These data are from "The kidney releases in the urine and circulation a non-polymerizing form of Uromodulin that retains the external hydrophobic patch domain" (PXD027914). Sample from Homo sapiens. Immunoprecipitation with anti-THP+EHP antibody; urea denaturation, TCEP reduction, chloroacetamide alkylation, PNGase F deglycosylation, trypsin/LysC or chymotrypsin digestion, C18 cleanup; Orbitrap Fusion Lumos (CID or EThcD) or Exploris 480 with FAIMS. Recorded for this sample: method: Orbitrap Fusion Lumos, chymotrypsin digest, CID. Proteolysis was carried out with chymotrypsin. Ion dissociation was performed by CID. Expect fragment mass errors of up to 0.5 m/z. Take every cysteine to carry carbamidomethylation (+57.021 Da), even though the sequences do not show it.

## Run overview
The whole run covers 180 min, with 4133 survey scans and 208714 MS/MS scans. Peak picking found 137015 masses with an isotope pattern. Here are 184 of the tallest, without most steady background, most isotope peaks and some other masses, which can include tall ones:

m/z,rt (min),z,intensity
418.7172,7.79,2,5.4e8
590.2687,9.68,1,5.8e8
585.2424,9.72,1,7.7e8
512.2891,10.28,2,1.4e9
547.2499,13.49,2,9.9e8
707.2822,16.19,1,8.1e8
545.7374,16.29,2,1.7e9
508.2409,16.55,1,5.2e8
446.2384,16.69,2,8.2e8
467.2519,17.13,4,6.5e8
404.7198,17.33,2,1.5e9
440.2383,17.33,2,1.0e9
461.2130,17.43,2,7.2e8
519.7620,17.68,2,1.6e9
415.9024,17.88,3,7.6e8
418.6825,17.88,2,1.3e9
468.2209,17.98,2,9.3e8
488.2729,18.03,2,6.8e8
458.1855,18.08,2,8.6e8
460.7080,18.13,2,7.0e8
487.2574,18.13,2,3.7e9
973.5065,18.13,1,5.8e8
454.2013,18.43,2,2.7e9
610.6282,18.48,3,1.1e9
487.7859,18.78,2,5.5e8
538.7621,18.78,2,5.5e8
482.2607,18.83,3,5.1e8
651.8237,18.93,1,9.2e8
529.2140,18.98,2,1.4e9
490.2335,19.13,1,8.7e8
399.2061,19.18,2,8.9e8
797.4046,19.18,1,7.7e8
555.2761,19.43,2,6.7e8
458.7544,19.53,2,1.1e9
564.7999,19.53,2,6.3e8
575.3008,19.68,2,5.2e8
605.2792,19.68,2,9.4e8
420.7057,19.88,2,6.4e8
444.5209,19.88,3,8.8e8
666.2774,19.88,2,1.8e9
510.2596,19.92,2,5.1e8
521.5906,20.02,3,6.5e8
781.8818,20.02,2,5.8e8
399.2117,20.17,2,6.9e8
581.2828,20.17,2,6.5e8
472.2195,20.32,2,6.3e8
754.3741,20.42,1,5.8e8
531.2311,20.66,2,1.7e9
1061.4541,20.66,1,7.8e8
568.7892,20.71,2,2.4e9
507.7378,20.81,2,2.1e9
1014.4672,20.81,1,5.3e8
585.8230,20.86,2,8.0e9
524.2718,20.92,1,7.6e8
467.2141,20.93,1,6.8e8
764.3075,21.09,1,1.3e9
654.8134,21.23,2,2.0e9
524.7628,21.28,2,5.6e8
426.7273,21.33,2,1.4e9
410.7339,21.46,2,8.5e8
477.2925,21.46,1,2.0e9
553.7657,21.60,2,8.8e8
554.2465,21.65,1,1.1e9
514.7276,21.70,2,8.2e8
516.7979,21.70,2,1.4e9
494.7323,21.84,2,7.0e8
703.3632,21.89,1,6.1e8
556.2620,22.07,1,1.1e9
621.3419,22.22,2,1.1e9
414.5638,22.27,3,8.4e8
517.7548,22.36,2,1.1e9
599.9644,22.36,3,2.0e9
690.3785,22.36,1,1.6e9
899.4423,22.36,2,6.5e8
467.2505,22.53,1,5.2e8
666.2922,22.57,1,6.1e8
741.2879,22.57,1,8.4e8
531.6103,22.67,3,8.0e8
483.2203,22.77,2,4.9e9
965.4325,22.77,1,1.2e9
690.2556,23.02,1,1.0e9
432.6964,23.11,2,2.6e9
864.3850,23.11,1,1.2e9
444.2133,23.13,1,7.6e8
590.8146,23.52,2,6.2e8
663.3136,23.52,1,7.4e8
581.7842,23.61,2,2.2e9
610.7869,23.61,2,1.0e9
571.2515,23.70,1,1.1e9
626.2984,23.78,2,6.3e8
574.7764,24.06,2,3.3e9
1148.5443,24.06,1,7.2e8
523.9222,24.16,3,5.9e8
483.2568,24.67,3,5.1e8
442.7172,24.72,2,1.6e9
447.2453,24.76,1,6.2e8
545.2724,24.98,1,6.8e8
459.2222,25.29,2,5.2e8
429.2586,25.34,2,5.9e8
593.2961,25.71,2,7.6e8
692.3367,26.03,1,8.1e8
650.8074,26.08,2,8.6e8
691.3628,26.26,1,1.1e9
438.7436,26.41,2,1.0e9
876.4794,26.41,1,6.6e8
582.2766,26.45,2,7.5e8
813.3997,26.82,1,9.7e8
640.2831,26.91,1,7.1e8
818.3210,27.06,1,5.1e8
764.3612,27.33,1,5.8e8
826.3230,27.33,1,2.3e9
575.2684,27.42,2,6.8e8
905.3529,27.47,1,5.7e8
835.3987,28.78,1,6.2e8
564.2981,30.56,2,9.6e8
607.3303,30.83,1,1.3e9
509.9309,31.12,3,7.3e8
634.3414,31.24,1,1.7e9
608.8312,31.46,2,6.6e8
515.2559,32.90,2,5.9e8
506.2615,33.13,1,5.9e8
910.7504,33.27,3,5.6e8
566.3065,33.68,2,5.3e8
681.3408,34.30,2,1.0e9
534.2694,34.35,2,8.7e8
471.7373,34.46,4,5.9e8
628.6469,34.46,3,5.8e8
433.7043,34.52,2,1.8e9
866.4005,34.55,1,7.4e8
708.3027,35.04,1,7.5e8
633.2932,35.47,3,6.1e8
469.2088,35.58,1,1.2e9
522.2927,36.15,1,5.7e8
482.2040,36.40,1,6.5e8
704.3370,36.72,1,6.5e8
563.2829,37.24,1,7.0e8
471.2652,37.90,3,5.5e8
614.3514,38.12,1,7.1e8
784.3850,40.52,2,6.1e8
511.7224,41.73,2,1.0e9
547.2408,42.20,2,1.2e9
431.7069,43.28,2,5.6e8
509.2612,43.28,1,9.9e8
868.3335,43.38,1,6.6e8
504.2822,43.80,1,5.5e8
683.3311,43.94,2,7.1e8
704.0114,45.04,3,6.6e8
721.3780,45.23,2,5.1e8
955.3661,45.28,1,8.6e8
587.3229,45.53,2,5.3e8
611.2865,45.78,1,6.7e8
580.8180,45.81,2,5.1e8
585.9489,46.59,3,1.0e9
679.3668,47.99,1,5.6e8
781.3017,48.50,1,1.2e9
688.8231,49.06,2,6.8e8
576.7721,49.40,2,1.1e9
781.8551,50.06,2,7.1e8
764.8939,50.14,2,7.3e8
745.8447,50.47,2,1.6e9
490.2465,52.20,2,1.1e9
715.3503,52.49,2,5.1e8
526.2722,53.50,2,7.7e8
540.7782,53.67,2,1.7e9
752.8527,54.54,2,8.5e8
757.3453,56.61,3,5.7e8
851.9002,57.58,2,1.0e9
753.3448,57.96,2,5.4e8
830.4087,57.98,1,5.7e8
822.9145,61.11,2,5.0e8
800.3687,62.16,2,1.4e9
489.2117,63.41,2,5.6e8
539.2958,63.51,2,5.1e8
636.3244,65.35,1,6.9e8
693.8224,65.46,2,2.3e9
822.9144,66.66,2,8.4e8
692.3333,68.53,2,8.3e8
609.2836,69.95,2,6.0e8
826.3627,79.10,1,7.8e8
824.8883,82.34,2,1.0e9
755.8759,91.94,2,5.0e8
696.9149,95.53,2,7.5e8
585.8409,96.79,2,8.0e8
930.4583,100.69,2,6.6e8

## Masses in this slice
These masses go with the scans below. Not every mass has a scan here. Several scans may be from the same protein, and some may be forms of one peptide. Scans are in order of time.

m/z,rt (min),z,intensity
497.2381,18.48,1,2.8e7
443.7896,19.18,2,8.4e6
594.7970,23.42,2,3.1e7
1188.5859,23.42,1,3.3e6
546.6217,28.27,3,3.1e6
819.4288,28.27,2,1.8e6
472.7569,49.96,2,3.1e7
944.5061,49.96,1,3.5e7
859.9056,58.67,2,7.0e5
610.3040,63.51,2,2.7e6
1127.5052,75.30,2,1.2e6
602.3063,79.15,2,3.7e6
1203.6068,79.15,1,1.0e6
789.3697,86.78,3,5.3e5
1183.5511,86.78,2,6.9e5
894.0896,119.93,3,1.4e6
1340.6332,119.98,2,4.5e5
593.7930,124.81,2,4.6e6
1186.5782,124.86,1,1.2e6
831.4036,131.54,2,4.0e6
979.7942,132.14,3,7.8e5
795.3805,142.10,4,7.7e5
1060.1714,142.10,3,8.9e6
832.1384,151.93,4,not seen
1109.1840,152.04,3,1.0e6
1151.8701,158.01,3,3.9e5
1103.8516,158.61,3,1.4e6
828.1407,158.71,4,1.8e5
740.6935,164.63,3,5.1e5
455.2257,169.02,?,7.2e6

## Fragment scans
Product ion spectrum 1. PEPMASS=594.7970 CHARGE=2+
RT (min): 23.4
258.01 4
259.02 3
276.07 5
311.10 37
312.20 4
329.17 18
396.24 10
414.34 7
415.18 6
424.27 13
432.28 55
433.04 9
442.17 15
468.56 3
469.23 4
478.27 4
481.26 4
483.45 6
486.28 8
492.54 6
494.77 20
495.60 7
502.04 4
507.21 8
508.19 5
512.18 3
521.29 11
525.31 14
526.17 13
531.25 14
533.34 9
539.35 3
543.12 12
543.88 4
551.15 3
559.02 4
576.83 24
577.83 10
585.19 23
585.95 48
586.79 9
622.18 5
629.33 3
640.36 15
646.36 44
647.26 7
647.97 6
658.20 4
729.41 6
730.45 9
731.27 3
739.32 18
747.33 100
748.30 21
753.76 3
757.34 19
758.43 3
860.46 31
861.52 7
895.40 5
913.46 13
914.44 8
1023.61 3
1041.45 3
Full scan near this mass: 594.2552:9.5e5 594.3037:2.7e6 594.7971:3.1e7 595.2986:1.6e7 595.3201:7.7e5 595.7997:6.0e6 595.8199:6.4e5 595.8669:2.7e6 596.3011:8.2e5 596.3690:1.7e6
First choice: EAQITDVRQE
Match probability: 99%
Peaks accounted for: {"y2-H2O": 258.01, "y2": 276.07, "b3-H2O": 311.10, "b3": 329.17, "b4-H2O": 424.27, "y3": 432.28, "b4": 442.17, "y8 2+": 494.77, "b9 2+ or y9-H2O 2+": 521.29, "b5-H2O": 525.31, "y4": 531.25, "b5": 543.12, "prec-H2O 2+": 585.95, "y5-NH3": 629.33, "b6-H2O": 640.36, "y5": 646.36, "y5 M+1": 647.26, "b6": 658.20, "b7-H2O": 739.32, "y6": 747.33, "y6 M+1": 748.30, "b7": 757.34, "b7 M+1": 758.43, "y7": 860.46, "y7 M+1": 861.52, "b8-H2O": 895.40, "b8": 913.46, "b8 M+1": 914.44, "b9-H2O": 1023.61}

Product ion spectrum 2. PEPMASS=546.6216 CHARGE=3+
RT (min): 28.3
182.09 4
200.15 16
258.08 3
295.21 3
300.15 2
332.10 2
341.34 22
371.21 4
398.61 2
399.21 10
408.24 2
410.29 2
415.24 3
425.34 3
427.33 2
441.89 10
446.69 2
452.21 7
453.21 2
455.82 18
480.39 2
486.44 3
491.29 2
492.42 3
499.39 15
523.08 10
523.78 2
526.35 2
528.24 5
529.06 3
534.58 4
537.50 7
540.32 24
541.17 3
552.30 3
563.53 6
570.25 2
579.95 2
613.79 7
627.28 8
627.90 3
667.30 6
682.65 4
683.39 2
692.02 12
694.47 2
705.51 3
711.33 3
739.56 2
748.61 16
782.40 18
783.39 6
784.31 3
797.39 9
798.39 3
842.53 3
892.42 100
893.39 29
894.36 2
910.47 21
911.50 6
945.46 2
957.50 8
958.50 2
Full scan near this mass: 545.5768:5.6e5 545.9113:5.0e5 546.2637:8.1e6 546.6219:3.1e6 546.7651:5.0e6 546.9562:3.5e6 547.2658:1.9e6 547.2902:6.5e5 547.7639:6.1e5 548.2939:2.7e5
First choice: AALEKSLEDTKNRY
Match probability: 99%
Peaks accounted for: {"y1": 182.09, "y3": 452.21, "y3 M+1": 453.21, "y12 3+": 499.39, "y13 3+": 523.08, "y10 2+": 627.28, "y11 2+": 692.02, "y12 2+": 748.61, "b8": 842.53, "b9": 957.50, "b9 M+1": 958.50}

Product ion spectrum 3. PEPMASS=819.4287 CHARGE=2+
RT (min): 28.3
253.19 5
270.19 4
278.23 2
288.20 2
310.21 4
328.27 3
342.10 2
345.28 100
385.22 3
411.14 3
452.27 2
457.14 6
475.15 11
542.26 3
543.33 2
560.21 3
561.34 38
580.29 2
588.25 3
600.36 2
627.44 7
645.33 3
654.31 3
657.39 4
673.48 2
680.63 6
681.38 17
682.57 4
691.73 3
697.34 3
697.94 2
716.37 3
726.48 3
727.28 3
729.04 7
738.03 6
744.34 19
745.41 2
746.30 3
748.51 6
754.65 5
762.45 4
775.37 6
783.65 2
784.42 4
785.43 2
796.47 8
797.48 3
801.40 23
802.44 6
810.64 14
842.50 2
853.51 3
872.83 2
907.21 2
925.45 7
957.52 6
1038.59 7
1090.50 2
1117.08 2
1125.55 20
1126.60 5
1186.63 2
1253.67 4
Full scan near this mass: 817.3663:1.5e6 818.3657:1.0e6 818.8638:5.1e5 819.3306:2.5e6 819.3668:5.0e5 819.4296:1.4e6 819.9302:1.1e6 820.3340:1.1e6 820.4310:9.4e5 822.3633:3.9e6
The same neutral mass as scan 2, at another charge and at about the same time. Shared peaks include scan 2's b8, b9, y3, y10 2+ and y12 2+.
First choice: AALEKSLEDTKNRY
Match probability: 99%
Peaks accounted for: {"b4": 385.22, "y3": 452.27, "y4": 580.29, "b6": 600.36, "y10 2+": 627.44, "y5": 681.38, "y5 M+1": 682.57, "y12 2+": 748.51, "y6": 796.47, "y6 M+1": 797.48, "prec-H2O 2+": 810.64, "b8": 842.50, "y7": 925.45, "b9": 957.52, "y8": 1038.59, "y9": 1125.55, "y9 M+1": 1126.60, "b11": 1186.63, "y10": 1253.67}

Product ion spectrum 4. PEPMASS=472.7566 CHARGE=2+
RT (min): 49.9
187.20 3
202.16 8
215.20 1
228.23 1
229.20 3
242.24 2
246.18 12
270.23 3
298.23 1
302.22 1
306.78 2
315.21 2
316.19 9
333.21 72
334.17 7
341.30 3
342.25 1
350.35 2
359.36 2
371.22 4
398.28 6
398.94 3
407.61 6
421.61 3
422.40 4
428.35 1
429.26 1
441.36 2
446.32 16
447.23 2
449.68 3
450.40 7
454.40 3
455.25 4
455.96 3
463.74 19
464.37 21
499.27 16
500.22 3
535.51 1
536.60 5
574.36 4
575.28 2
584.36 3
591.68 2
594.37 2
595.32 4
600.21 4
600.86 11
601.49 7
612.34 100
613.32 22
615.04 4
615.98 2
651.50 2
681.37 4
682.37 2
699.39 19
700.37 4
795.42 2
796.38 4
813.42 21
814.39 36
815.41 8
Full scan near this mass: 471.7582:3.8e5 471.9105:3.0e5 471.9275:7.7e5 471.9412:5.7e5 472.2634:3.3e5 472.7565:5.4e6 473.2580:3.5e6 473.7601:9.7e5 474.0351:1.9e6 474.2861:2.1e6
First choice: IQEQISNL
Match probability: 99%
Peaks accounted for: {"y2-NH3": 229.20, "b2": 242.24, "y2": 246.18, "y3-H2O": 315.21, "y3-NH3": 316.19, "y3": 333.21, "b3": 371.22, "y4": 446.32, "y4 M+1": 447.23, "prec-H2O 2+": 463.74, "b4": 499.27, "b4 M+1": 500.22, "y5": 574.36, "y5 M+1": 575.28, "a5": 584.36, "b5-H2O": 594.37, "b5-NH3": 595.32, "b5": 612.34, "b5 M+1": 613.32, "b6-H2O": 681.37, "b6": 699.39, "b6 M+1": 700.37, "b7-H2O": 795.42, "b7-NH3": 796.38, "b7": 813.42, "y7-NH3": 814.39, "y7-NH3 M+1": 815.41}

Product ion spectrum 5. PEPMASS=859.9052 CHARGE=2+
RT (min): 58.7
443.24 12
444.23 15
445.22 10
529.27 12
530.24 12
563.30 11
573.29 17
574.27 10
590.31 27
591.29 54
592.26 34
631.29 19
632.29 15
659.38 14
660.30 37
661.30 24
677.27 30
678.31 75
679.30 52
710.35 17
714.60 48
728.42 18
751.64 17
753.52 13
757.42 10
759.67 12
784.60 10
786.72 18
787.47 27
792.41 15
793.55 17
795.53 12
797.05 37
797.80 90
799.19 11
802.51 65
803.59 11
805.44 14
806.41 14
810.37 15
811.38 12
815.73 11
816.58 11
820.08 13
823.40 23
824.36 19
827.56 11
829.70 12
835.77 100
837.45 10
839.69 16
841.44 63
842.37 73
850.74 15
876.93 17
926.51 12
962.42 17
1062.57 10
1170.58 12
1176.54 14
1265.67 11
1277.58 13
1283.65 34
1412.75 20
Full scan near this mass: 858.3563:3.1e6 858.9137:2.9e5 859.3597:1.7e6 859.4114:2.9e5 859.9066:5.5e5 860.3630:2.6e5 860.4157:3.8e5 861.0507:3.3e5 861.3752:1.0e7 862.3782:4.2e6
Relative to scan 1, this peptide measures about 530.22 Da heavier. Shared peaks include that scan's b7. Shifted by that mass: scan 1's y2 to 806.41 (y6 here), y3 to 962.42 (y7 here), y5 to 1176.54 (y9 here), y6 to 1277.58 (y10 here).
First choice: EAQITDVRQEIECQ
Match probability: 99%
Peaks accounted for: {"y5": 678.31, "b7": 757.42, "y13 2+": 795.53, "y6": 806.41, "y7": 962.42, "b10": 1170.58, "y9": 1176.54, "b11-H2O": 1265.67, "y10": 1277.58, "b11": 1283.65, "b12": 1412.75}

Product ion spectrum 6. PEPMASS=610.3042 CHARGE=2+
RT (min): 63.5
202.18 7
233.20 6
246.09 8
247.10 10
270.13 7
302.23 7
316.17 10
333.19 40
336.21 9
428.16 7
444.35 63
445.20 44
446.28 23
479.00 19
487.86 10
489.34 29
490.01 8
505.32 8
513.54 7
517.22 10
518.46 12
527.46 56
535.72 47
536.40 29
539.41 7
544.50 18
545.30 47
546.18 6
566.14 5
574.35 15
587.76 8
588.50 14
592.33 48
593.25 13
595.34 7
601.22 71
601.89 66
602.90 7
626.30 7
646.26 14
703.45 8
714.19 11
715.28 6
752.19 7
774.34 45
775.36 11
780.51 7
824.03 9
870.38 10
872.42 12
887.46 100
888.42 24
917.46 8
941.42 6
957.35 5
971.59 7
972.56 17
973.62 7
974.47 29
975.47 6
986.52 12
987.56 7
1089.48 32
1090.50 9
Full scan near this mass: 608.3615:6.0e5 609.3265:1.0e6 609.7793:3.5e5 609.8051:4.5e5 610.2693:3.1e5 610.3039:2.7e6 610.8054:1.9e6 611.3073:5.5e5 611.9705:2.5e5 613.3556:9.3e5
Relative to scan 4, this peptide measures about 275.10 Da heavier. Shared peaks include that scan's y2, y3, y4 and y5. Moved by the same mass: scan 4's b2 to 517.22 (b4 here), b3 to 646.26 (b5 here), b4 to 774.34 (b6 here), b5 to 887.46 (b7 here), b6 to 974.47 (b8 here).
First choice: QM(+15.99)IQEQISNL
Match probability: 99%
Peaks accounted for: {"y2": 246.09, "y3-NH3": 316.17, "y3": 333.19, "y4": 446.28, "a4": 489.34, "b4": 517.22, "y5": 574.35, "prec-H2O 2+": 601.22, "b5": 646.26, "y6": 703.45, "b6": 774.34, "b6 M+1": 775.36, "b7-NH3": 870.38, "b7": 887.46, "b7 M+1": 888.42, "b8": 974.47, "b8 M+1": 975.47}

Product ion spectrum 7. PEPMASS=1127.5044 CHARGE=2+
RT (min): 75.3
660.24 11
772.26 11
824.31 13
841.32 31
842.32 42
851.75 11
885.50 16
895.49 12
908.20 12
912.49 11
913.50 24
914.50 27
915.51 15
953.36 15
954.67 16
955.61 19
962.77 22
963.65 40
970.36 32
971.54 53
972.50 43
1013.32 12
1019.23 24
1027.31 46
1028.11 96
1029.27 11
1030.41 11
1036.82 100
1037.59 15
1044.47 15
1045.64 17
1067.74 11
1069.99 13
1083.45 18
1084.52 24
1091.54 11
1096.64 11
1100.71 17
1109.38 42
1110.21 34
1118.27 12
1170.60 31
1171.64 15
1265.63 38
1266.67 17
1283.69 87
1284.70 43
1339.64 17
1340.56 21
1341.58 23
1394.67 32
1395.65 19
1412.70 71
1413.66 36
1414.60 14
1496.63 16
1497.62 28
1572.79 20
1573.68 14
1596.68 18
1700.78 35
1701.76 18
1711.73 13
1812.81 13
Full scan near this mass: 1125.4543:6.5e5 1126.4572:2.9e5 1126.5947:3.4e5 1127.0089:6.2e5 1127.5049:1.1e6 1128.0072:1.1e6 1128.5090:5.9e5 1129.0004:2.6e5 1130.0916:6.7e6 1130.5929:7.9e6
Compared with scan 5, the neutral mass is about 535.20 Da heavier. The peaks in common include that scan's b10, b11 and b12. Moved by the same mass: scan 5's y6 to 1341.58 (y10 here), y7 to 1497.62 (y11 here), y9 to 1711.73 (y13 here), y10 to 1812.81 (y14 here).
First choice: EAQITDVRQEIECQN(+0.98)QEY
Match probability: 55%
Could also be: EAQITDVRQEIECQ(+0.98)NQEY [25%]; EAQITDVRQEIECQNQ(+0.98)EY [15%]
The fragments leave the site open.
Fragments explained for the first candidate: {"y6-H2O": 824.31, "y6": 842.32, "a8": 885.50, "b8-H2O": 895.49, "b8": 913.50, "y7-H2O": 953.36, "y15 2+": 963.65, "y7": 971.54, "y8": 1084.52, "b10": 1170.60, "b10 M+1": 1171.64, "b11-H2O": 1265.63, "b11": 1283.69, "b11 M+1": 1284.70, "y10": 1341.58, "b12-H2O": 1394.67, "b12": 1412.70, "b12 M+1": 1413.66, "y11": 1497.62, "b13": 1572.79, "b13 M+1": 1573.68, "y12": 1596.68, "b14": 1700.78, "b14 M+1": 1701.76, "y13": 1711.73, "y14": 1812.81}

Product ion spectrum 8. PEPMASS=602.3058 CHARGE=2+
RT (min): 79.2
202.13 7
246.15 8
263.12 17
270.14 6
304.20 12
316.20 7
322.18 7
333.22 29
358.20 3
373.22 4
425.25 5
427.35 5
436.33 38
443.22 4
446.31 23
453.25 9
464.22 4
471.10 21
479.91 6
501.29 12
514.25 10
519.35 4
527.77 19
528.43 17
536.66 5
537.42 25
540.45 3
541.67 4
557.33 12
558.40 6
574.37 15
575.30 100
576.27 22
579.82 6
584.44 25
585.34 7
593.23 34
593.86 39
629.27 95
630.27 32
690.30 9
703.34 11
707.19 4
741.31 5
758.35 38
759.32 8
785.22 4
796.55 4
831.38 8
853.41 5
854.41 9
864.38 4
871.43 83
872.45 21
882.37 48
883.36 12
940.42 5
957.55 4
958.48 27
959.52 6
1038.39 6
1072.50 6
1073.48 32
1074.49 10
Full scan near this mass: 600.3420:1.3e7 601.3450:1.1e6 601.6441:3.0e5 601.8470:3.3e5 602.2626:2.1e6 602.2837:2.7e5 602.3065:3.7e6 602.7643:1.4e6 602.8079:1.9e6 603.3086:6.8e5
Compared with scan 6, this peptide measures about 16.00 Da lighter. Recurring here: scan 6's y2, y3, y4, y5 and y6. Shifted by that mass: scan 6's b4 to 501.29, b6 to 758.35, b7 to 871.43, b8 to 958.48.
First choice: QMIQEQISNL
Match probability: 99%
Peaks accounted for: {"y2": 246.15, "y3-NH3": 316.20, "y3": 333.22, "b3": 373.22, "y4": 446.31, "b4": 501.29, "y5-NH3": 557.33, "y5-NH3 M+1": 558.40, "y5": 574.37, "prec-H2O 2+": 593.23, "y6": 703.34, "b6-NH3": 741.31, "b6": 758.35, "b6 M+1": 759.32, "y7": 831.38, "b7-H2O": 853.41, "b7-NH3": 854.41, "b7": 871.43, "b7 M+1": 872.45, "b8-H2O": 940.42, "b8": 958.48, "b8 M+1": 959.52, "b9": 1072.50}

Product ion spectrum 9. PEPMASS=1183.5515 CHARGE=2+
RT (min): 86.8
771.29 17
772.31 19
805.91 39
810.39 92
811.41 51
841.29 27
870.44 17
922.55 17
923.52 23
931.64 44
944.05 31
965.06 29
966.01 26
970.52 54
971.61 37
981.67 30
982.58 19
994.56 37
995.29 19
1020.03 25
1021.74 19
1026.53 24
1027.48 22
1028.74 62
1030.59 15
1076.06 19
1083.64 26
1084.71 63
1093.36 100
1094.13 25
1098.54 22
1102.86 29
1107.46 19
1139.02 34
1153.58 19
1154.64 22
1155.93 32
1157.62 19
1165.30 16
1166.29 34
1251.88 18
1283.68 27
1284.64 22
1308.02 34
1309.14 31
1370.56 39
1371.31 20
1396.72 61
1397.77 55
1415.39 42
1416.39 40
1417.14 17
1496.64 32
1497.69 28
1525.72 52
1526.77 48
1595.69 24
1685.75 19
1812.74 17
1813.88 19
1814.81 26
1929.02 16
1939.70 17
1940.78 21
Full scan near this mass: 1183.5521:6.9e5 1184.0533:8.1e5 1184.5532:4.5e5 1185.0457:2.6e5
First choice: LEAQITDVRQEIECQNQEY
Match probability: 99%
Peaks accounted for: {"b7": 771.29, "y6": 841.29, "b8": 870.44, "y7": 970.52, "y7 M+1": 971.61, "b9": 1026.53, "b17 2+": 1028.74, "y8": 1083.64, "b10": 1154.64, "b11": 1283.68, "b11 M+1": 1284.64, "b12": 1396.72, "b12 M+1": 1397.77, "y11": 1496.64, "y11 M+1": 1497.69, "b13": 1525.72, "b13 M+1": 1526.77, "y12": 1595.69, "b14": 1685.75}

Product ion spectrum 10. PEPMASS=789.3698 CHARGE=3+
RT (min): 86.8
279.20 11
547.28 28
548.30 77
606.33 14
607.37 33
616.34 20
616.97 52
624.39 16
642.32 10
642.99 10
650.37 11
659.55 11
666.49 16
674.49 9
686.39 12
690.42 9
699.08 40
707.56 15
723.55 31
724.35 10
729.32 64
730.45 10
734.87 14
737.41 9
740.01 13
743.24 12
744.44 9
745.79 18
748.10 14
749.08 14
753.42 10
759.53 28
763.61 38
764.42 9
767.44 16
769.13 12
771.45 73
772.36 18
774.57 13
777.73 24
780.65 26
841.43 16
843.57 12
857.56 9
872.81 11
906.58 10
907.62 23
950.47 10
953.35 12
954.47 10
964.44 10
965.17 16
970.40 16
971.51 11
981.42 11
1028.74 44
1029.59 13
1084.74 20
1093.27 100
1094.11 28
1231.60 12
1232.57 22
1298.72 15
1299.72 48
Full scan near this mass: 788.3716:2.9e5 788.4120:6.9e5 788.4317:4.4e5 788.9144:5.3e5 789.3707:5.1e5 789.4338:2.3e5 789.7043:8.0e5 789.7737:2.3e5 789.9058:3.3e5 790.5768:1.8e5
The same neutral mass as scan 9, at another charge and at about the same time. The peaks in common include that scan's b7, b17 2+, y6 and y7.
First choice: LEAQITDVRQEIECQNQEY
Match probability: 99%
Peaks accounted for: {"b11 2+": 642.32, "b12 2+": 699.08, "y11 2+": 749.08, "b7-H2O": 753.42, "b13 2+": 763.61, "b7": 771.45, "b7 M+1": 772.36, "y6": 841.43, "b14 2+": 843.57, "y14 2+": 906.58, "b15 2+": 907.62, "y7-NH3": 953.35, "b16 2+": 964.44, "y7": 970.40, "y7 M+1": 971.51, "b17 2+": 1028.74, "b18 2+": 1093.27}

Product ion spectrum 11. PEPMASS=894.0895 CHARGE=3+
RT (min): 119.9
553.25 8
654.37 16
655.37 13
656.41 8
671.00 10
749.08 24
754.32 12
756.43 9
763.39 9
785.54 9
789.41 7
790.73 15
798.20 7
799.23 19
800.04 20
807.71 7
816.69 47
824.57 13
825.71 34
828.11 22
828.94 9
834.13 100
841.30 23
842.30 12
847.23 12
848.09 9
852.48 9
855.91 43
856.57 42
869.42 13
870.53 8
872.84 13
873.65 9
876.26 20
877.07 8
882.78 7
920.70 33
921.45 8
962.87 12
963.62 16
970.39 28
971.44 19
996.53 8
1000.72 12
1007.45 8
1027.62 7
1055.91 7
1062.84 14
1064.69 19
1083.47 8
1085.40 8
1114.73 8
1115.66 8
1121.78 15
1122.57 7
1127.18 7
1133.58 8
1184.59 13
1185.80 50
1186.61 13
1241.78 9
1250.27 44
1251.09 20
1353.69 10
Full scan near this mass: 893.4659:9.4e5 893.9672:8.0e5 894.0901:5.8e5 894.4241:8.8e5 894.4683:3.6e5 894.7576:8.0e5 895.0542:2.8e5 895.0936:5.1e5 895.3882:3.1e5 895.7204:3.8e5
Compared with scan 9, the neutral mass is about 314.16 Da heavier. Recurring here: that scan's y6, y7 and y8. Moved by the same mass, divided by the ion's charge: scan 9's b7 to 1085.40 (b10 here), b8 to 1184.59 (b11 here), b17 2+ to 1185.80 (b20 2+ here).
First choice: ISNLEAQITDVRQEIECQNQEY
Match probability: 99%
Peaks accounted for: {"y4": 553.25, "b12 2+": 671.00, "y11 2+": 749.08, "b7": 756.43, "y12-H2O 2+": 789.41, "y12 2+": 798.20, "y6": 841.30, "y6 M+1": 842.30, "b8-NH3": 852.48, "y13 2+ or b15 2+": 855.91, "b8": 869.42, "b8 M+1": 870.53, "b16 2+": 920.70, "y15 2+": 962.87, "y7": 970.39, "y7 M+1": 971.44, "b17 2+": 1000.72, "y17 2+": 1062.84, "b18 2+": 1064.69, "y8": 1083.47, "b10": 1085.40, "b19 2+": 1121.78, "y18 2+": 1127.18, "b11": 1184.59, "b20 2+": 1185.80, "b21 2+": 1250.27}

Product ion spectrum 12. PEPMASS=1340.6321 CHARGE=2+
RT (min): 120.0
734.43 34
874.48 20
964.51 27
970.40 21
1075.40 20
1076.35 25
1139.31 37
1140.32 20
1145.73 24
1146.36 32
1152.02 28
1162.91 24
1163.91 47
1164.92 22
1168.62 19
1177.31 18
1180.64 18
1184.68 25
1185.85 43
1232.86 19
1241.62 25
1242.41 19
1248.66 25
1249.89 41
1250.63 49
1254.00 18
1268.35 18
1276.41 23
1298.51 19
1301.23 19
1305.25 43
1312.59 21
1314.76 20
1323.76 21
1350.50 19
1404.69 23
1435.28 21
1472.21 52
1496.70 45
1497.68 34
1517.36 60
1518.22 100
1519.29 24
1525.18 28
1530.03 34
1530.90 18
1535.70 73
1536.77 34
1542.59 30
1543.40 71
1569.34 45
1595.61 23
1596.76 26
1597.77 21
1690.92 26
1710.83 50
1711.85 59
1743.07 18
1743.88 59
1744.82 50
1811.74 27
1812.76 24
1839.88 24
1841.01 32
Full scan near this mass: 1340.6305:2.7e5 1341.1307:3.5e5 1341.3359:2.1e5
Same neutral mass as scan 11, in a different charge state and at about the same time. Recurring here: that scan's b11, b20 2+ and y7.
First choice: ISNLEAQITDVRQEIECQNQEY
Match probability: 90%
Peaks accounted for: {"y7": 970.40, "b11": 1184.68, "b20 2+": 1185.85, "b12-NH3": 1323.76, "y11": 1496.70, "y11 M+1": 1497.68, "y12": 1595.61, "y12 M+1": 1596.76, "y13": 1710.83, "y13 M+1": 1711.85, "y14": 1811.74, "y14 M+1": 1812.76, "b16": 1839.88, "b16 M+1": 1841.01}

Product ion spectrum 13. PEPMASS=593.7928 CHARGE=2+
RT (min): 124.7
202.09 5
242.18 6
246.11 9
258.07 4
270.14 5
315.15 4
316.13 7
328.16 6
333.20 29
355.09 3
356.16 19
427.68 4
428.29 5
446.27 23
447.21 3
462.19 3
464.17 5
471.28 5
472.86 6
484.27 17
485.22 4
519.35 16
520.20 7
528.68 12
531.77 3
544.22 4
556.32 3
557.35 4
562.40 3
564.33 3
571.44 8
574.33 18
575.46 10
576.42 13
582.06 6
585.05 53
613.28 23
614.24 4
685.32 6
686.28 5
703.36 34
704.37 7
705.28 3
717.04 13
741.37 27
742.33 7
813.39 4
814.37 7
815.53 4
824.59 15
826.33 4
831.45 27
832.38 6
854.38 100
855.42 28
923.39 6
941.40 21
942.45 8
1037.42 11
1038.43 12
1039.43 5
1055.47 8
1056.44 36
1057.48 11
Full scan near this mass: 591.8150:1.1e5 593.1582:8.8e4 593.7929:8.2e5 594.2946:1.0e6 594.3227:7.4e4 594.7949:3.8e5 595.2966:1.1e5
Compared with scan 8, this peptide measures about 17.03 Da lighter. Recurring here: that scan's y2, y3, y4, y5, y6 and y7. Shifted by that mass: scan 8's b3 to 356.16, b4 to 484.27, b6 to 741.37, b7 to 854.38, b8 to 941.40.
First choice: (-17.03)-QMIQEQISNL
Match probability: 99%
Peaks accounted for: {"y2": 246.11, "y3-H2O": 315.15, "y3-NH3": 316.13, "a3": 328.16, "y3": 333.20, "b3": 356.16, "y4-H2O": 428.29, "y4": 446.27, "y4 M+1": 447.21, "b4": 484.27, "b4 M+1": 485.22, "y5-H2O": 556.32, "y5-NH3": 557.35, "y5": 574.33, "prec-H2O 2+": 585.05, "b5": 613.28, "b5 M+1": 614.24, "y6-H2O": 685.32, "y6": 703.36, "y6 M+1": 704.37, "b6": 741.37, "b6 M+1": 742.33, "y7-H2O": 813.39, "y7-NH3": 814.37, "y7-NH3 M+1": 815.53, "y7": 831.45, "y7 M+1": 832.38, "b7": 854.38, "b7 M+1": 855.42, "b8-H2O": 923.39, "b8": 941.40, "b8 M+1": 942.45, "b9-H2O": 1037.42, "b9-NH3": 1038.43, "b9-NH3 M+1": 1039.43, "b9": 1055.47}

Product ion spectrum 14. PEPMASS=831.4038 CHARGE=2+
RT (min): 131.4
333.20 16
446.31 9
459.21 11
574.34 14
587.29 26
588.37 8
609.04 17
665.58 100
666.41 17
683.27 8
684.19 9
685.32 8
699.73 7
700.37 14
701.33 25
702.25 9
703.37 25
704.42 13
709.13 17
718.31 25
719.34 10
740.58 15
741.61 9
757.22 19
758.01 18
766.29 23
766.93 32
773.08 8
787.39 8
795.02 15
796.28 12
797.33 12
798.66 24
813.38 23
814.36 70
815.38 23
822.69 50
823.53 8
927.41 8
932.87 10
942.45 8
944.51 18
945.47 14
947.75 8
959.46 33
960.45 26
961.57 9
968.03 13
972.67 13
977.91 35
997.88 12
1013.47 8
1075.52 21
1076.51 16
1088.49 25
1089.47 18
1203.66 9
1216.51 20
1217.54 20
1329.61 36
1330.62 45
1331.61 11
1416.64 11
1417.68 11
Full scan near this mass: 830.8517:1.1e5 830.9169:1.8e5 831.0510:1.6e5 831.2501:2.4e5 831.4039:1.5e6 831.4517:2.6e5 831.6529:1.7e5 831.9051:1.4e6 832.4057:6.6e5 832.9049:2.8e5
Relative to scan 8, the neutral mass is about 458.20 Da heavier. The peaks in common include that scan's y3, y4, y5 and y6. Moved by the same mass: that scan's b4 to 959.46 (b8 here), b6 to 1216.51 (b10 here), b7 to 1329.61 (b11 here), b8 to 1416.64 (b12 here).
First choice: CGQLQMIQEQISNL
Match probability: 99%
Peaks accounted for: {"y3": 333.20, "y4": 446.31, "b4": 459.21, "y5": 574.34, "b5": 587.29, "b5 M+1": 588.37, "b6-H2O": 700.37, "b6-NH3": 701.33, "b6-NH3 M+1": 702.25, "y6": 703.37, "y6 M+1": 704.42, "b6": 718.31, "b6 M+1": 719.34, "b7-H2O or y7-H2O": 813.38, "b7-NH3 or y7-NH3": 814.36, "prec-H2O 2+": 822.69, "y8-NH3": 927.41, "b8-NH3": 942.45, "y8": 944.51, "b8": 959.46, "b8 M+1": 960.45, "y9": 1075.52, "y9 M+1": 1076.51, "b9": 1088.49, "b9 M+1": 1089.47, "y10": 1203.66, "b10": 1216.51, "b11": 1329.61, "b12": 1416.64, "b12 M+1": 1417.68}

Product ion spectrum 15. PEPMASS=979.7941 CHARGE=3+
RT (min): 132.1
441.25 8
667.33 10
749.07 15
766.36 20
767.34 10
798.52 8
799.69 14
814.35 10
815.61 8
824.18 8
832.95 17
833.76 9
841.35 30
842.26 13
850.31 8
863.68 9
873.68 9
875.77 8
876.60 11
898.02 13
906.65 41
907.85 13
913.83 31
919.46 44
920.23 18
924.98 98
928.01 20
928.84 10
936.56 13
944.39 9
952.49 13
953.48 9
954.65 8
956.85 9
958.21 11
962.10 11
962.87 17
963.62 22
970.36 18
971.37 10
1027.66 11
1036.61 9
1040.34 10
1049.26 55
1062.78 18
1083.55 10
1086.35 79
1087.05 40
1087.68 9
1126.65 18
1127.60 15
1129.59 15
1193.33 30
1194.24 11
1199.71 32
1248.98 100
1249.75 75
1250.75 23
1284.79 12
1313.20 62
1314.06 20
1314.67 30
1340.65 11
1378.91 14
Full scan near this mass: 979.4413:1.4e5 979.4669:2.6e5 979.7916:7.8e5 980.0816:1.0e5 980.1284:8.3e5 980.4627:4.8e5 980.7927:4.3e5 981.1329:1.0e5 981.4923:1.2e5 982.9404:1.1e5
Relative to scan 11, this peptide measures about 257.11 Da heavier. Recurring here: that scan's y6, y7, y8, y11 2+, y12 2+, y15 2+ and y17 2+. Shifted by that mass, divided by the ion's charge: scan 11's b8 to 1126.65 (b10 here), b12 2+ to 799.69 (b14 2+ here), b16 2+ to 1049.26 (b18 2+ here), b18 2+ to 1193.33 (b20 2+ here), b21 2+ to 1378.91 (b23 2+ here).
First choice: EQISNLEAQITDVRQEIECQNQEY
Match probability: 99%
Peaks accounted for: {"b4-NH3": 441.25, "b6-H2O": 667.33, "y11 2+": 749.07, "y12 2+": 798.52, "b14 2+": 799.69, "b7": 814.35, "y6": 841.35, "y6 M+1": 842.26, "b15 2+": 863.68, "y14 2+": 906.65, "b16 2+": 928.01, "y15 2+": 962.87, "y7": 970.36, "y7 M+1": 971.37, "b18 2+": 1049.26, "y17 2+": 1062.78, "y8": 1083.55, "b10": 1126.65, "b10 M+1": 1127.60, "b20 2+": 1193.33, "y10 or y22 2+": 1340.65, "b23 2+": 1378.91}

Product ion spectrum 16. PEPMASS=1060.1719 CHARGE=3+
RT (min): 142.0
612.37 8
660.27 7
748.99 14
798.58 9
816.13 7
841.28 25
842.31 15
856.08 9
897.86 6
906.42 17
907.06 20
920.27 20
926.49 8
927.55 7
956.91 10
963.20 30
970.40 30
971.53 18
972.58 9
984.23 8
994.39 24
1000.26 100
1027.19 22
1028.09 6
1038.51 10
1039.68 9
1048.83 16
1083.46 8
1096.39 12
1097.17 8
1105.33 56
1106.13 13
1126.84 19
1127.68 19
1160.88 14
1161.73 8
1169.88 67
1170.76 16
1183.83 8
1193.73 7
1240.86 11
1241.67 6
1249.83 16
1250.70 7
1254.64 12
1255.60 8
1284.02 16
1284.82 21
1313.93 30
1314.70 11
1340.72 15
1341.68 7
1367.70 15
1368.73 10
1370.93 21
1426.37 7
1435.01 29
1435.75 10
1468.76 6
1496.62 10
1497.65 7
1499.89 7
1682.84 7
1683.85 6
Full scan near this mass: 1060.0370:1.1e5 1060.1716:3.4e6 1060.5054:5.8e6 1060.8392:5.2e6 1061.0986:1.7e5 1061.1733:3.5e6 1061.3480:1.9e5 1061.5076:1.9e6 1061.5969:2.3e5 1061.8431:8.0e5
Against scan 15, this peptide measures about 241.13 Da heavier. The peaks in common include scan 15's y6, y7, y8, y11 2+, y12 2+, y14 2+ and y15 2+. Shifted by that mass, divided by the ion's charge: scan 15's b10 to 1367.70 (b12 here), b14 2+ to 920.27 (b16 2+ here), b15 2+ to 984.23 (b17 2+ here), b16 2+ to 1048.83 (b18 2+ here), b18 2+ to 1169.88 (b20 2+ here).
First choice: IQEQISNLEAQITDVRQEIECQNQEY
Match probability: 99%
Peaks accounted for: {"b5": 612.37, "y11 2+": 748.99, "y12 2+": 798.58, "y6": 841.28, "y6 M+1": 842.31, "y13 2+": 856.08, "y14 2+": 906.42, "b16 2+": 920.27, "b8": 926.49, "y15 2+": 963.20, "y7": 970.40, "y7 M+1": 971.53, "b17 2+": 984.23, "y16 2+": 1027.19, "b9-NH3": 1038.51, "b18 2+": 1048.83, "y8": 1083.46, "b19 2+": 1105.33, "b10 or y18 2+": 1126.84, "b20-H2O 2+": 1160.88, "b20 2+": 1169.88, "y19 2+": 1183.83, "y20 2+ or b21-H2O 2+": 1240.86, "b21 2+": 1249.83, "b11": 1254.64, "b11 M+1": 1255.60, "y21 2+": 1284.02, "b22 2+": 1313.93, "y10 or y22 2+": 1340.72, "b12": 1367.70, "b12 M+1": 1368.73, "b23 2+": 1370.93, "b24 2+": 1435.01, "b13": 1468.76, "y11": 1496.62, "y11 M+1": 1497.65, "b15": 1682.84, "b15 M+1": 1683.85}

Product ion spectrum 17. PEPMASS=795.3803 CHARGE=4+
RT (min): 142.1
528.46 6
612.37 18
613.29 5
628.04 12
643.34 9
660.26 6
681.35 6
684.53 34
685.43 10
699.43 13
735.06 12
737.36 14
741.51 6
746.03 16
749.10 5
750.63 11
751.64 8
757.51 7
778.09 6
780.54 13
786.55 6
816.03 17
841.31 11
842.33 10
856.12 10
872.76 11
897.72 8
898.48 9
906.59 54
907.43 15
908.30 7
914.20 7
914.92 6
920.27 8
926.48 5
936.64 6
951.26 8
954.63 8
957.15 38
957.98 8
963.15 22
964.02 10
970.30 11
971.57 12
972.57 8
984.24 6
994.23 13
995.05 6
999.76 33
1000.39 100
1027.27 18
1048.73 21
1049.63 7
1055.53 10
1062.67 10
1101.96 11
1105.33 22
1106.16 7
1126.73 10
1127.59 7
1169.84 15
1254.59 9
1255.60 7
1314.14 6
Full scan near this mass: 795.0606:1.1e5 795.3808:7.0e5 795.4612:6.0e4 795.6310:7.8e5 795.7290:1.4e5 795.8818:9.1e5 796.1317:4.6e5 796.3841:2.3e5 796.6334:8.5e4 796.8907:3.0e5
The same neutral mass as scan 16, in a different charge state and at about the same time. The peaks in common include that scan's b19 2+, b20 2+, y6, y7, y13 2+, y14 2+, y15 2+ and y16 2+.
First choice: IQEQISNLEAQITDVRQEIECQNQEY
Match probability: 99%
Peaks accounted for: {"b5": 612.37, "b5 M+1": 613.29, "b12 2+": 684.53, "b6": 699.43, "b13 2+": 735.06, "y6": 841.31, "y13 2+": 856.12, "y14 2+": 906.59, "b16 2+": 920.27, "b8": 926.48, "y15 2+": 963.15, "y7": 970.30, "b17 2+": 984.24, "y16 2+": 1027.27, "b18 2+": 1048.73, "b9": 1055.53, "y17 2+": 1062.67, "b19 2+": 1105.33, "b10": 1126.73, "b10 M+1": 1127.59, "b20 2+": 1169.84, "b11": 1254.59, "b11 M+1": 1255.60}

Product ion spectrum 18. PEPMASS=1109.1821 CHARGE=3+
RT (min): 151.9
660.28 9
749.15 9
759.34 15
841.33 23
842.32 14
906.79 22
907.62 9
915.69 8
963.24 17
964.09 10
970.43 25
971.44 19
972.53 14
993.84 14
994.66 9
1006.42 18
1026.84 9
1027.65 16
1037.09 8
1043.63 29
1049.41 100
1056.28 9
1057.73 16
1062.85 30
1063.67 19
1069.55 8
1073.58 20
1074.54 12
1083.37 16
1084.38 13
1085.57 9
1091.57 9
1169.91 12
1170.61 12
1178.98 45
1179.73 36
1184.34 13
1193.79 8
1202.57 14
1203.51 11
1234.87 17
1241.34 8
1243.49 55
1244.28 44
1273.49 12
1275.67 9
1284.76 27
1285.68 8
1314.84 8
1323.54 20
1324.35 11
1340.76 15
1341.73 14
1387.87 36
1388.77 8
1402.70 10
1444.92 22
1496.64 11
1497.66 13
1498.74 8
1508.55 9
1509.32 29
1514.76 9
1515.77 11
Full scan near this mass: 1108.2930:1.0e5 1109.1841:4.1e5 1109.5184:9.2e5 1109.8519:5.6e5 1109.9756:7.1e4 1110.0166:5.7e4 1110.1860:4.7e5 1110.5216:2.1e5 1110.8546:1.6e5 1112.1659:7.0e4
Against scan 16, this peptide measures about 147.03 Da heavier. The peaks in common include scan 16's y6, y7, y8, y11 and y15 2+. Moved by the same mass, divided by the ion's charge: that scan's b5 to 759.34 (b6 here), b8 to 1073.58 (b9 here), b12 to 1514.76 (b13 here), b16 2+ to 993.84 (b17 2+ here), b17 2+ to 1057.73 (b18 2+ here).
First choice: M(+15.99)IQEQISNLEAQITDVRQEIECQNQEY
Match probability: 99%
Peaks accounted for: {"b6": 759.34, "y6": 841.33, "y6 M+1": 842.32, "b16 2+": 915.69, "y15 2+": 963.24, "y7": 970.43, "y7 M+1": 971.44, "b17 2+": 993.84, "b18 2+": 1057.73, "y17 2+": 1062.85, "b9": 1073.58, "b9 M+1": 1074.54, "y8": 1083.37, "y8 M+1": 1084.38, "b20 2+": 1178.98, "b10": 1202.57, "b10 M+1": 1203.51, "b21 2+": 1243.49, "b22-NH3 2+": 1314.84, "y10-NH3 or b22 2+": 1323.54, "y22 2+": 1340.76, "y11": 1496.64, "b25 2+": 1508.55, "b13": 1514.76}

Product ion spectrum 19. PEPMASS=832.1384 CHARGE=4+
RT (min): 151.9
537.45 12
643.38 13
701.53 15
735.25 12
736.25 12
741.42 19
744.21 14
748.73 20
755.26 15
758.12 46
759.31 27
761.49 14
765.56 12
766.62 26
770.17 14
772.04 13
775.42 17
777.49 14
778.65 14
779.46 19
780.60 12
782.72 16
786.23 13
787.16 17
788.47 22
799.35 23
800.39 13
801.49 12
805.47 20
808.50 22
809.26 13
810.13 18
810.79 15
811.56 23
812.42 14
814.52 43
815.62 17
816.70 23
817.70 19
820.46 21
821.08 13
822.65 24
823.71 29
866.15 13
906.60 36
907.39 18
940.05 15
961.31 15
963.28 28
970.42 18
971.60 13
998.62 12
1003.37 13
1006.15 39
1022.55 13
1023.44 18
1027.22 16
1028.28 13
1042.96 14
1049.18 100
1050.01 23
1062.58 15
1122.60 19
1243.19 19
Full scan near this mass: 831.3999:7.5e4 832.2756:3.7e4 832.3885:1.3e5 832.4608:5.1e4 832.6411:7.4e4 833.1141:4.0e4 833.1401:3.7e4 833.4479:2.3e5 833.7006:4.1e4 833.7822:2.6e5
Same neutral mass as scan 18, at another charge and at about the same time. The peaks in common include that scan's b21 2+, y7, y15 2+ and y17 2+.
First choice: M(+15.99)IQEQISNLEAQITDVRQEIECQNQEY
Match probability: 90%
Peaks accounted for: {"b13 2+": 758.12, "b14 2+": 808.50, "b15 2+": 866.15, "y14 2+": 906.60, "y15 2+": 963.28, "y7": 970.42, "y7 M+1": 971.60, "y16 2+": 1027.22, "y17 2+": 1062.58, "b21 2+": 1243.19}

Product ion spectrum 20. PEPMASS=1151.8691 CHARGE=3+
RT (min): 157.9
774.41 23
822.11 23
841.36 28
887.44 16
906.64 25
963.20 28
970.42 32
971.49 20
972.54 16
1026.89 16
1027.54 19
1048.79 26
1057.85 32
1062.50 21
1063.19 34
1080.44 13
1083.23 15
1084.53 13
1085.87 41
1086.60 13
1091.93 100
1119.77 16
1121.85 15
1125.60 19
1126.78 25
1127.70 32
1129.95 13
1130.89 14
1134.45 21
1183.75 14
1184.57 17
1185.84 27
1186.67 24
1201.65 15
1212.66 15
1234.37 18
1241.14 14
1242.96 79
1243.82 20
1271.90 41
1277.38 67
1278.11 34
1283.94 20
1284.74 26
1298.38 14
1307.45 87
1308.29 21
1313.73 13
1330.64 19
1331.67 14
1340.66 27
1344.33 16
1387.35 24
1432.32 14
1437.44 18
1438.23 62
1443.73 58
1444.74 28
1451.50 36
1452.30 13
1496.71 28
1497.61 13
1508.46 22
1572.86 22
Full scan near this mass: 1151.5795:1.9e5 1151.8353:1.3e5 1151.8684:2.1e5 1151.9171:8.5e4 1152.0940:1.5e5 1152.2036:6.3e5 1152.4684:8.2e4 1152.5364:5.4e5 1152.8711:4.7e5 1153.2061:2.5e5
Relative to scan 19, this peptide measures about 128.06 Da heavier. The peaks in common include scan 19's y7, y14 2+, y15 2+, y16 2+ and y17 2+. Shifted by that mass, divided by the ion's charge: that scan's b13 2+ to 822.11 (b14 2+ here), b21 2+ to 1307.45 (b22 2+ here).
First choice: QM(+15.99)IQEQISNLEAQITDVRQEIECQNQEY
Match probability: 99%
Peaks accounted for: {"b6": 774.41, "b14 2+": 822.11, "y6": 841.36, "b7": 887.44, "y14 2+": 906.64, "y15 2+": 963.20, "y7": 970.42, "y7 M+1": 971.49, "y16 2+": 1026.89, "b18 2+": 1057.85, "y17 2+": 1062.50, "b19 2+": 1121.85, "y19 2+ or b10-H2O": 1183.75, "b10-NH3": 1184.57, "b10": 1201.65, "y9": 1212.66, "b21 2+": 1242.96, "b22-H2O 2+": 1298.38, "b22 2+": 1307.45, "b11-NH3": 1313.73, "b11": 1330.64, "b11 M+1": 1331.67, "y10 or y22 2+": 1340.66, "b23 2+": 1387.35, "b24 2+": 1451.50, "y11": 1496.71, "y11 M+1": 1497.61, "b25 2+": 1508.46}

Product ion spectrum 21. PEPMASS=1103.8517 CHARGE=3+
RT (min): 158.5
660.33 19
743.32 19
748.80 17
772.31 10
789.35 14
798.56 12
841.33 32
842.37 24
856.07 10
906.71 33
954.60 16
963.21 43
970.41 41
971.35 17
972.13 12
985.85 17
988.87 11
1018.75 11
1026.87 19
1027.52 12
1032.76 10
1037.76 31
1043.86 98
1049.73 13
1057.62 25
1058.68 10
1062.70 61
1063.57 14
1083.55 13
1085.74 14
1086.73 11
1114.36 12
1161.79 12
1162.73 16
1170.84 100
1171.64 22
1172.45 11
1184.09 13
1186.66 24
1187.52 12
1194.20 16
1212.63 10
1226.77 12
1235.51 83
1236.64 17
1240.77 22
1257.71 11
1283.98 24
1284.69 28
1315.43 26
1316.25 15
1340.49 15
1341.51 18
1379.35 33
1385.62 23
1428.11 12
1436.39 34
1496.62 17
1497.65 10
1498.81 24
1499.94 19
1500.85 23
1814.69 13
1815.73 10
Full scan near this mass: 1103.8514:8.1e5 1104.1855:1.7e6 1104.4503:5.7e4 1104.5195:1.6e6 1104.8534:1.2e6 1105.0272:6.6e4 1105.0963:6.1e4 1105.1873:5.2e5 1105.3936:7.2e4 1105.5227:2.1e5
Against scan 18, this peptide measures about 15.99 Da lighter. The peaks in common include scan 18's y6, y7, y8, y11, y15 2+ and y17 2+. Shifted by that mass, divided by the ion's charge: that scan's b9 to 1057.62, b10 to 1186.66, b13 to 1498.81, b17 2+ to 985.85, b18 2+ to 1049.73.
First choice: MIQEQISNLEAQITDVRQEIECQNQEY
Match probability: 99%
Peaks accounted for: {"y12 2+": 798.56, "y6": 841.33, "y13 2+": 856.07, "y14 2+": 906.71, "y15 2+": 963.21, "y7": 970.41, "y7 M+1": 971.35, "b17 2+": 985.85, "y16 2+": 1026.87, "b18 2+": 1049.73, "b9": 1057.62, "b9 M+1": 1058.68, "y17 2+": 1062.70, "y8": 1083.55, "b19 2+": 1114.36, "b20-H2O 2+": 1161.79, "b20 2+": 1170.84, "b10": 1186.66, "b10 M+1": 1187.52, "y9": 1212.63, "b21 2+": 1235.51, "y20 2+": 1240.77, "b11": 1257.71, "b22 2+": 1315.43, "y10": 1340.49, "b23 2+": 1379.35, "b12": 1385.62, "b24 2+": 1436.39, "y11": 1496.62, "y11 M+1": 1497.65, "b13": 1498.81, "b13 M+1": 1499.94}

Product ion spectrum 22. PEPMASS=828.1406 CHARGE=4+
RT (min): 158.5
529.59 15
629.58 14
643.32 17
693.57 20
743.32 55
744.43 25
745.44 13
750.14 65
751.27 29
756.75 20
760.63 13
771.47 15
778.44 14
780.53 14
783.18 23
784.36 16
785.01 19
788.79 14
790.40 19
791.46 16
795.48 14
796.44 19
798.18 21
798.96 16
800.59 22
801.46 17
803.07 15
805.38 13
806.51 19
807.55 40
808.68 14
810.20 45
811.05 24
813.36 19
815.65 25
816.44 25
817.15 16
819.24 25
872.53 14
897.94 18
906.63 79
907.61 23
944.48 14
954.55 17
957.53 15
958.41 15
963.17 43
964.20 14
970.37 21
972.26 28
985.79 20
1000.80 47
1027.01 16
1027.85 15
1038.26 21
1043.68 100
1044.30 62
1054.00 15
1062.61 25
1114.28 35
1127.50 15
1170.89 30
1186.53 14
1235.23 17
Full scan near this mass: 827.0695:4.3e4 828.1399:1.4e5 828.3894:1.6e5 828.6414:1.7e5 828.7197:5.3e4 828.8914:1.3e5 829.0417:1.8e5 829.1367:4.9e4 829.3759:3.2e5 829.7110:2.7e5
The same neutral mass as scan 21, at another charge and at about the same time. Shared peaks include scan 21's b19 2+, b20 2+, b21 2+, y7, y14 2+, y15 2+, y16 2+ and y17 2+.
First choice: MIQEQISNLEAQITDVRQEIECQNQEY
Match probability: 90%
Peaks accounted for: {"b6": 743.32, "b6 M+1": 744.43, "b13 2+": 750.14, "b14 2+": 800.59, "b7-NH3": 813.36, "y14 2+": 906.63, "b8": 944.48, "y15 2+": 963.17, "y7": 970.37, "b17 2+": 985.79, "y16 2+": 1027.01, "y17 2+": 1062.61, "b19 2+": 1114.28, "b20 2+": 1170.89, "b10": 1186.53, "b21 2+": 1235.23}

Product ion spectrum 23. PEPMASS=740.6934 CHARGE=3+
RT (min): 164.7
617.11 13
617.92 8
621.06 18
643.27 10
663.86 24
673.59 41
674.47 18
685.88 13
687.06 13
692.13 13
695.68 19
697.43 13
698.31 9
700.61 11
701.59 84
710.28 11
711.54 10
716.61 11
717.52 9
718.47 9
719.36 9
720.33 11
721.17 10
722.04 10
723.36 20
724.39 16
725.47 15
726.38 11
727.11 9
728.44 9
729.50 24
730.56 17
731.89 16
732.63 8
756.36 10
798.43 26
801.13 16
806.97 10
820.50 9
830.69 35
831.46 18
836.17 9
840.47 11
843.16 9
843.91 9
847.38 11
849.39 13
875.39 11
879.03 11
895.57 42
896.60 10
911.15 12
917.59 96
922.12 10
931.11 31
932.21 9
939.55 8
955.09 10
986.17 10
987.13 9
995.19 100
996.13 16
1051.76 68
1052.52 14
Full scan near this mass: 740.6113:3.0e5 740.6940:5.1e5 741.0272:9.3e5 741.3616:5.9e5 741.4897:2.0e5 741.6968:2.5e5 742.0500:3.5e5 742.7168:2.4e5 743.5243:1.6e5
First choice: unidentified

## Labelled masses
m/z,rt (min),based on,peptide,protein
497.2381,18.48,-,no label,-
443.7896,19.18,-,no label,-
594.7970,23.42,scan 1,EAQITDVRQE,"KRT9 (or a close relative), a contaminant"
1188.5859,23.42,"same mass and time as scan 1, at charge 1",EAQITDVRQE,"KRT9 (or a close relative), a contaminant"
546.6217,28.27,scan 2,AALEKSLEDTKNRY,"KRT9 (or a close relative), a contaminant"
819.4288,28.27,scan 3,AALEKSLEDTKNRY,"KRT9 (or a close relative), a contaminant"
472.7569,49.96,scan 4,IQEQISNL,"KRT9 (or a close relative), a contaminant"
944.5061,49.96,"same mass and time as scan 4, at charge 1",IQEQISNL,"KRT9 (or a close relative), a contaminant"
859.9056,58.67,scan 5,EAQITDVRQEIECQ,"KRT9 (or a close relative), a contaminant"
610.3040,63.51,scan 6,QM(+15.99)IQEQISNL,"KRT9 (or a close relative), a contaminant"
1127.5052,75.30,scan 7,EAQITDVRQEIECQN(+0.98)QEY (site uncertain),"KRT9 (or a close relative), a contaminant"
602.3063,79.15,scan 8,QMIQEQISNL,"KRT9 (or a close relative), a contaminant"
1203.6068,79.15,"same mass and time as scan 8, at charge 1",QMIQEQISNL,"KRT9 (or a close relative), a contaminant"
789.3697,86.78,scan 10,LEAQITDVRQEIECQNQEY,"KRT9 (or a close relative), a contaminant"
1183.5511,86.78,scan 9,LEAQITDVRQEIECQNQEY,"KRT9 (or a close relative), a contaminant"
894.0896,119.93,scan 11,ISNLEAQITDVRQEIECQNQEY,"KRT9 (or a close relative), a contaminant"
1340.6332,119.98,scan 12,ISNLEAQITDVRQEIECQNQEY,"KRT9 (or a close relative), a contaminant"
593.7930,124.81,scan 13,(-17.03)-QMIQEQISNL,"KRT9 (or a close relative), a contaminant"
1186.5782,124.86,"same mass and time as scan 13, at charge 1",(-17.03)-QMIQEQISNL,"KRT9 (or a close relative), a contaminant"
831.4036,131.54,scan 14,CGQLQMIQEQISNL,"KRT9 (or a close relative), a contaminant"
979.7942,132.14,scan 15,EQISNLEAQITDVRQEIECQNQEY,"KRT9 (or a close relative), a contaminant"
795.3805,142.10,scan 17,IQEQISNLEAQITDVRQEIECQNQEY,"KRT9 (or a close relative), a contaminant"
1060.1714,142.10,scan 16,IQEQISNLEAQITDVRQEIECQNQEY,"KRT9 (or a close relative), a contaminant"
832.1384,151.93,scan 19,M(+15.99)IQEQISNLEAQITDVRQEIECQNQEY,"KRT9 (or a close relative), a contaminant"
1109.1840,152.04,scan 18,M(+15.99)IQEQISNLEAQITDVRQEIECQNQEY,"KRT9 (or a close relative), a contaminant"
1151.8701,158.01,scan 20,QM(+15.99)IQEQISNLEAQITDVRQEIECQNQEY,"KRT9 (or a close relative), a contaminant"
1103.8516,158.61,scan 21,MIQEQISNLEAQITDVRQEIECQNQEY,"KRT9 (or a close relative), a contaminant"
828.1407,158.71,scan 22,MIQEQISNLEAQITDVRQEIECQNQEY,"KRT9 (or a close relative), a contaminant"
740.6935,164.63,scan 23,no label,-
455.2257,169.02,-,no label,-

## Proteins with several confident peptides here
- Scans 1, 2, 3, 4, 5, 6, 7, 8, 9, 10, 11, 12, 13, 14, 15, 16, 17, 18, 19, 20, 21 and 22: 13 peptides of Keratin, type I cytoskeletal 9 (KRT9, P35527), a common contaminant. These scans cover residues 392-437 of its 623 residues.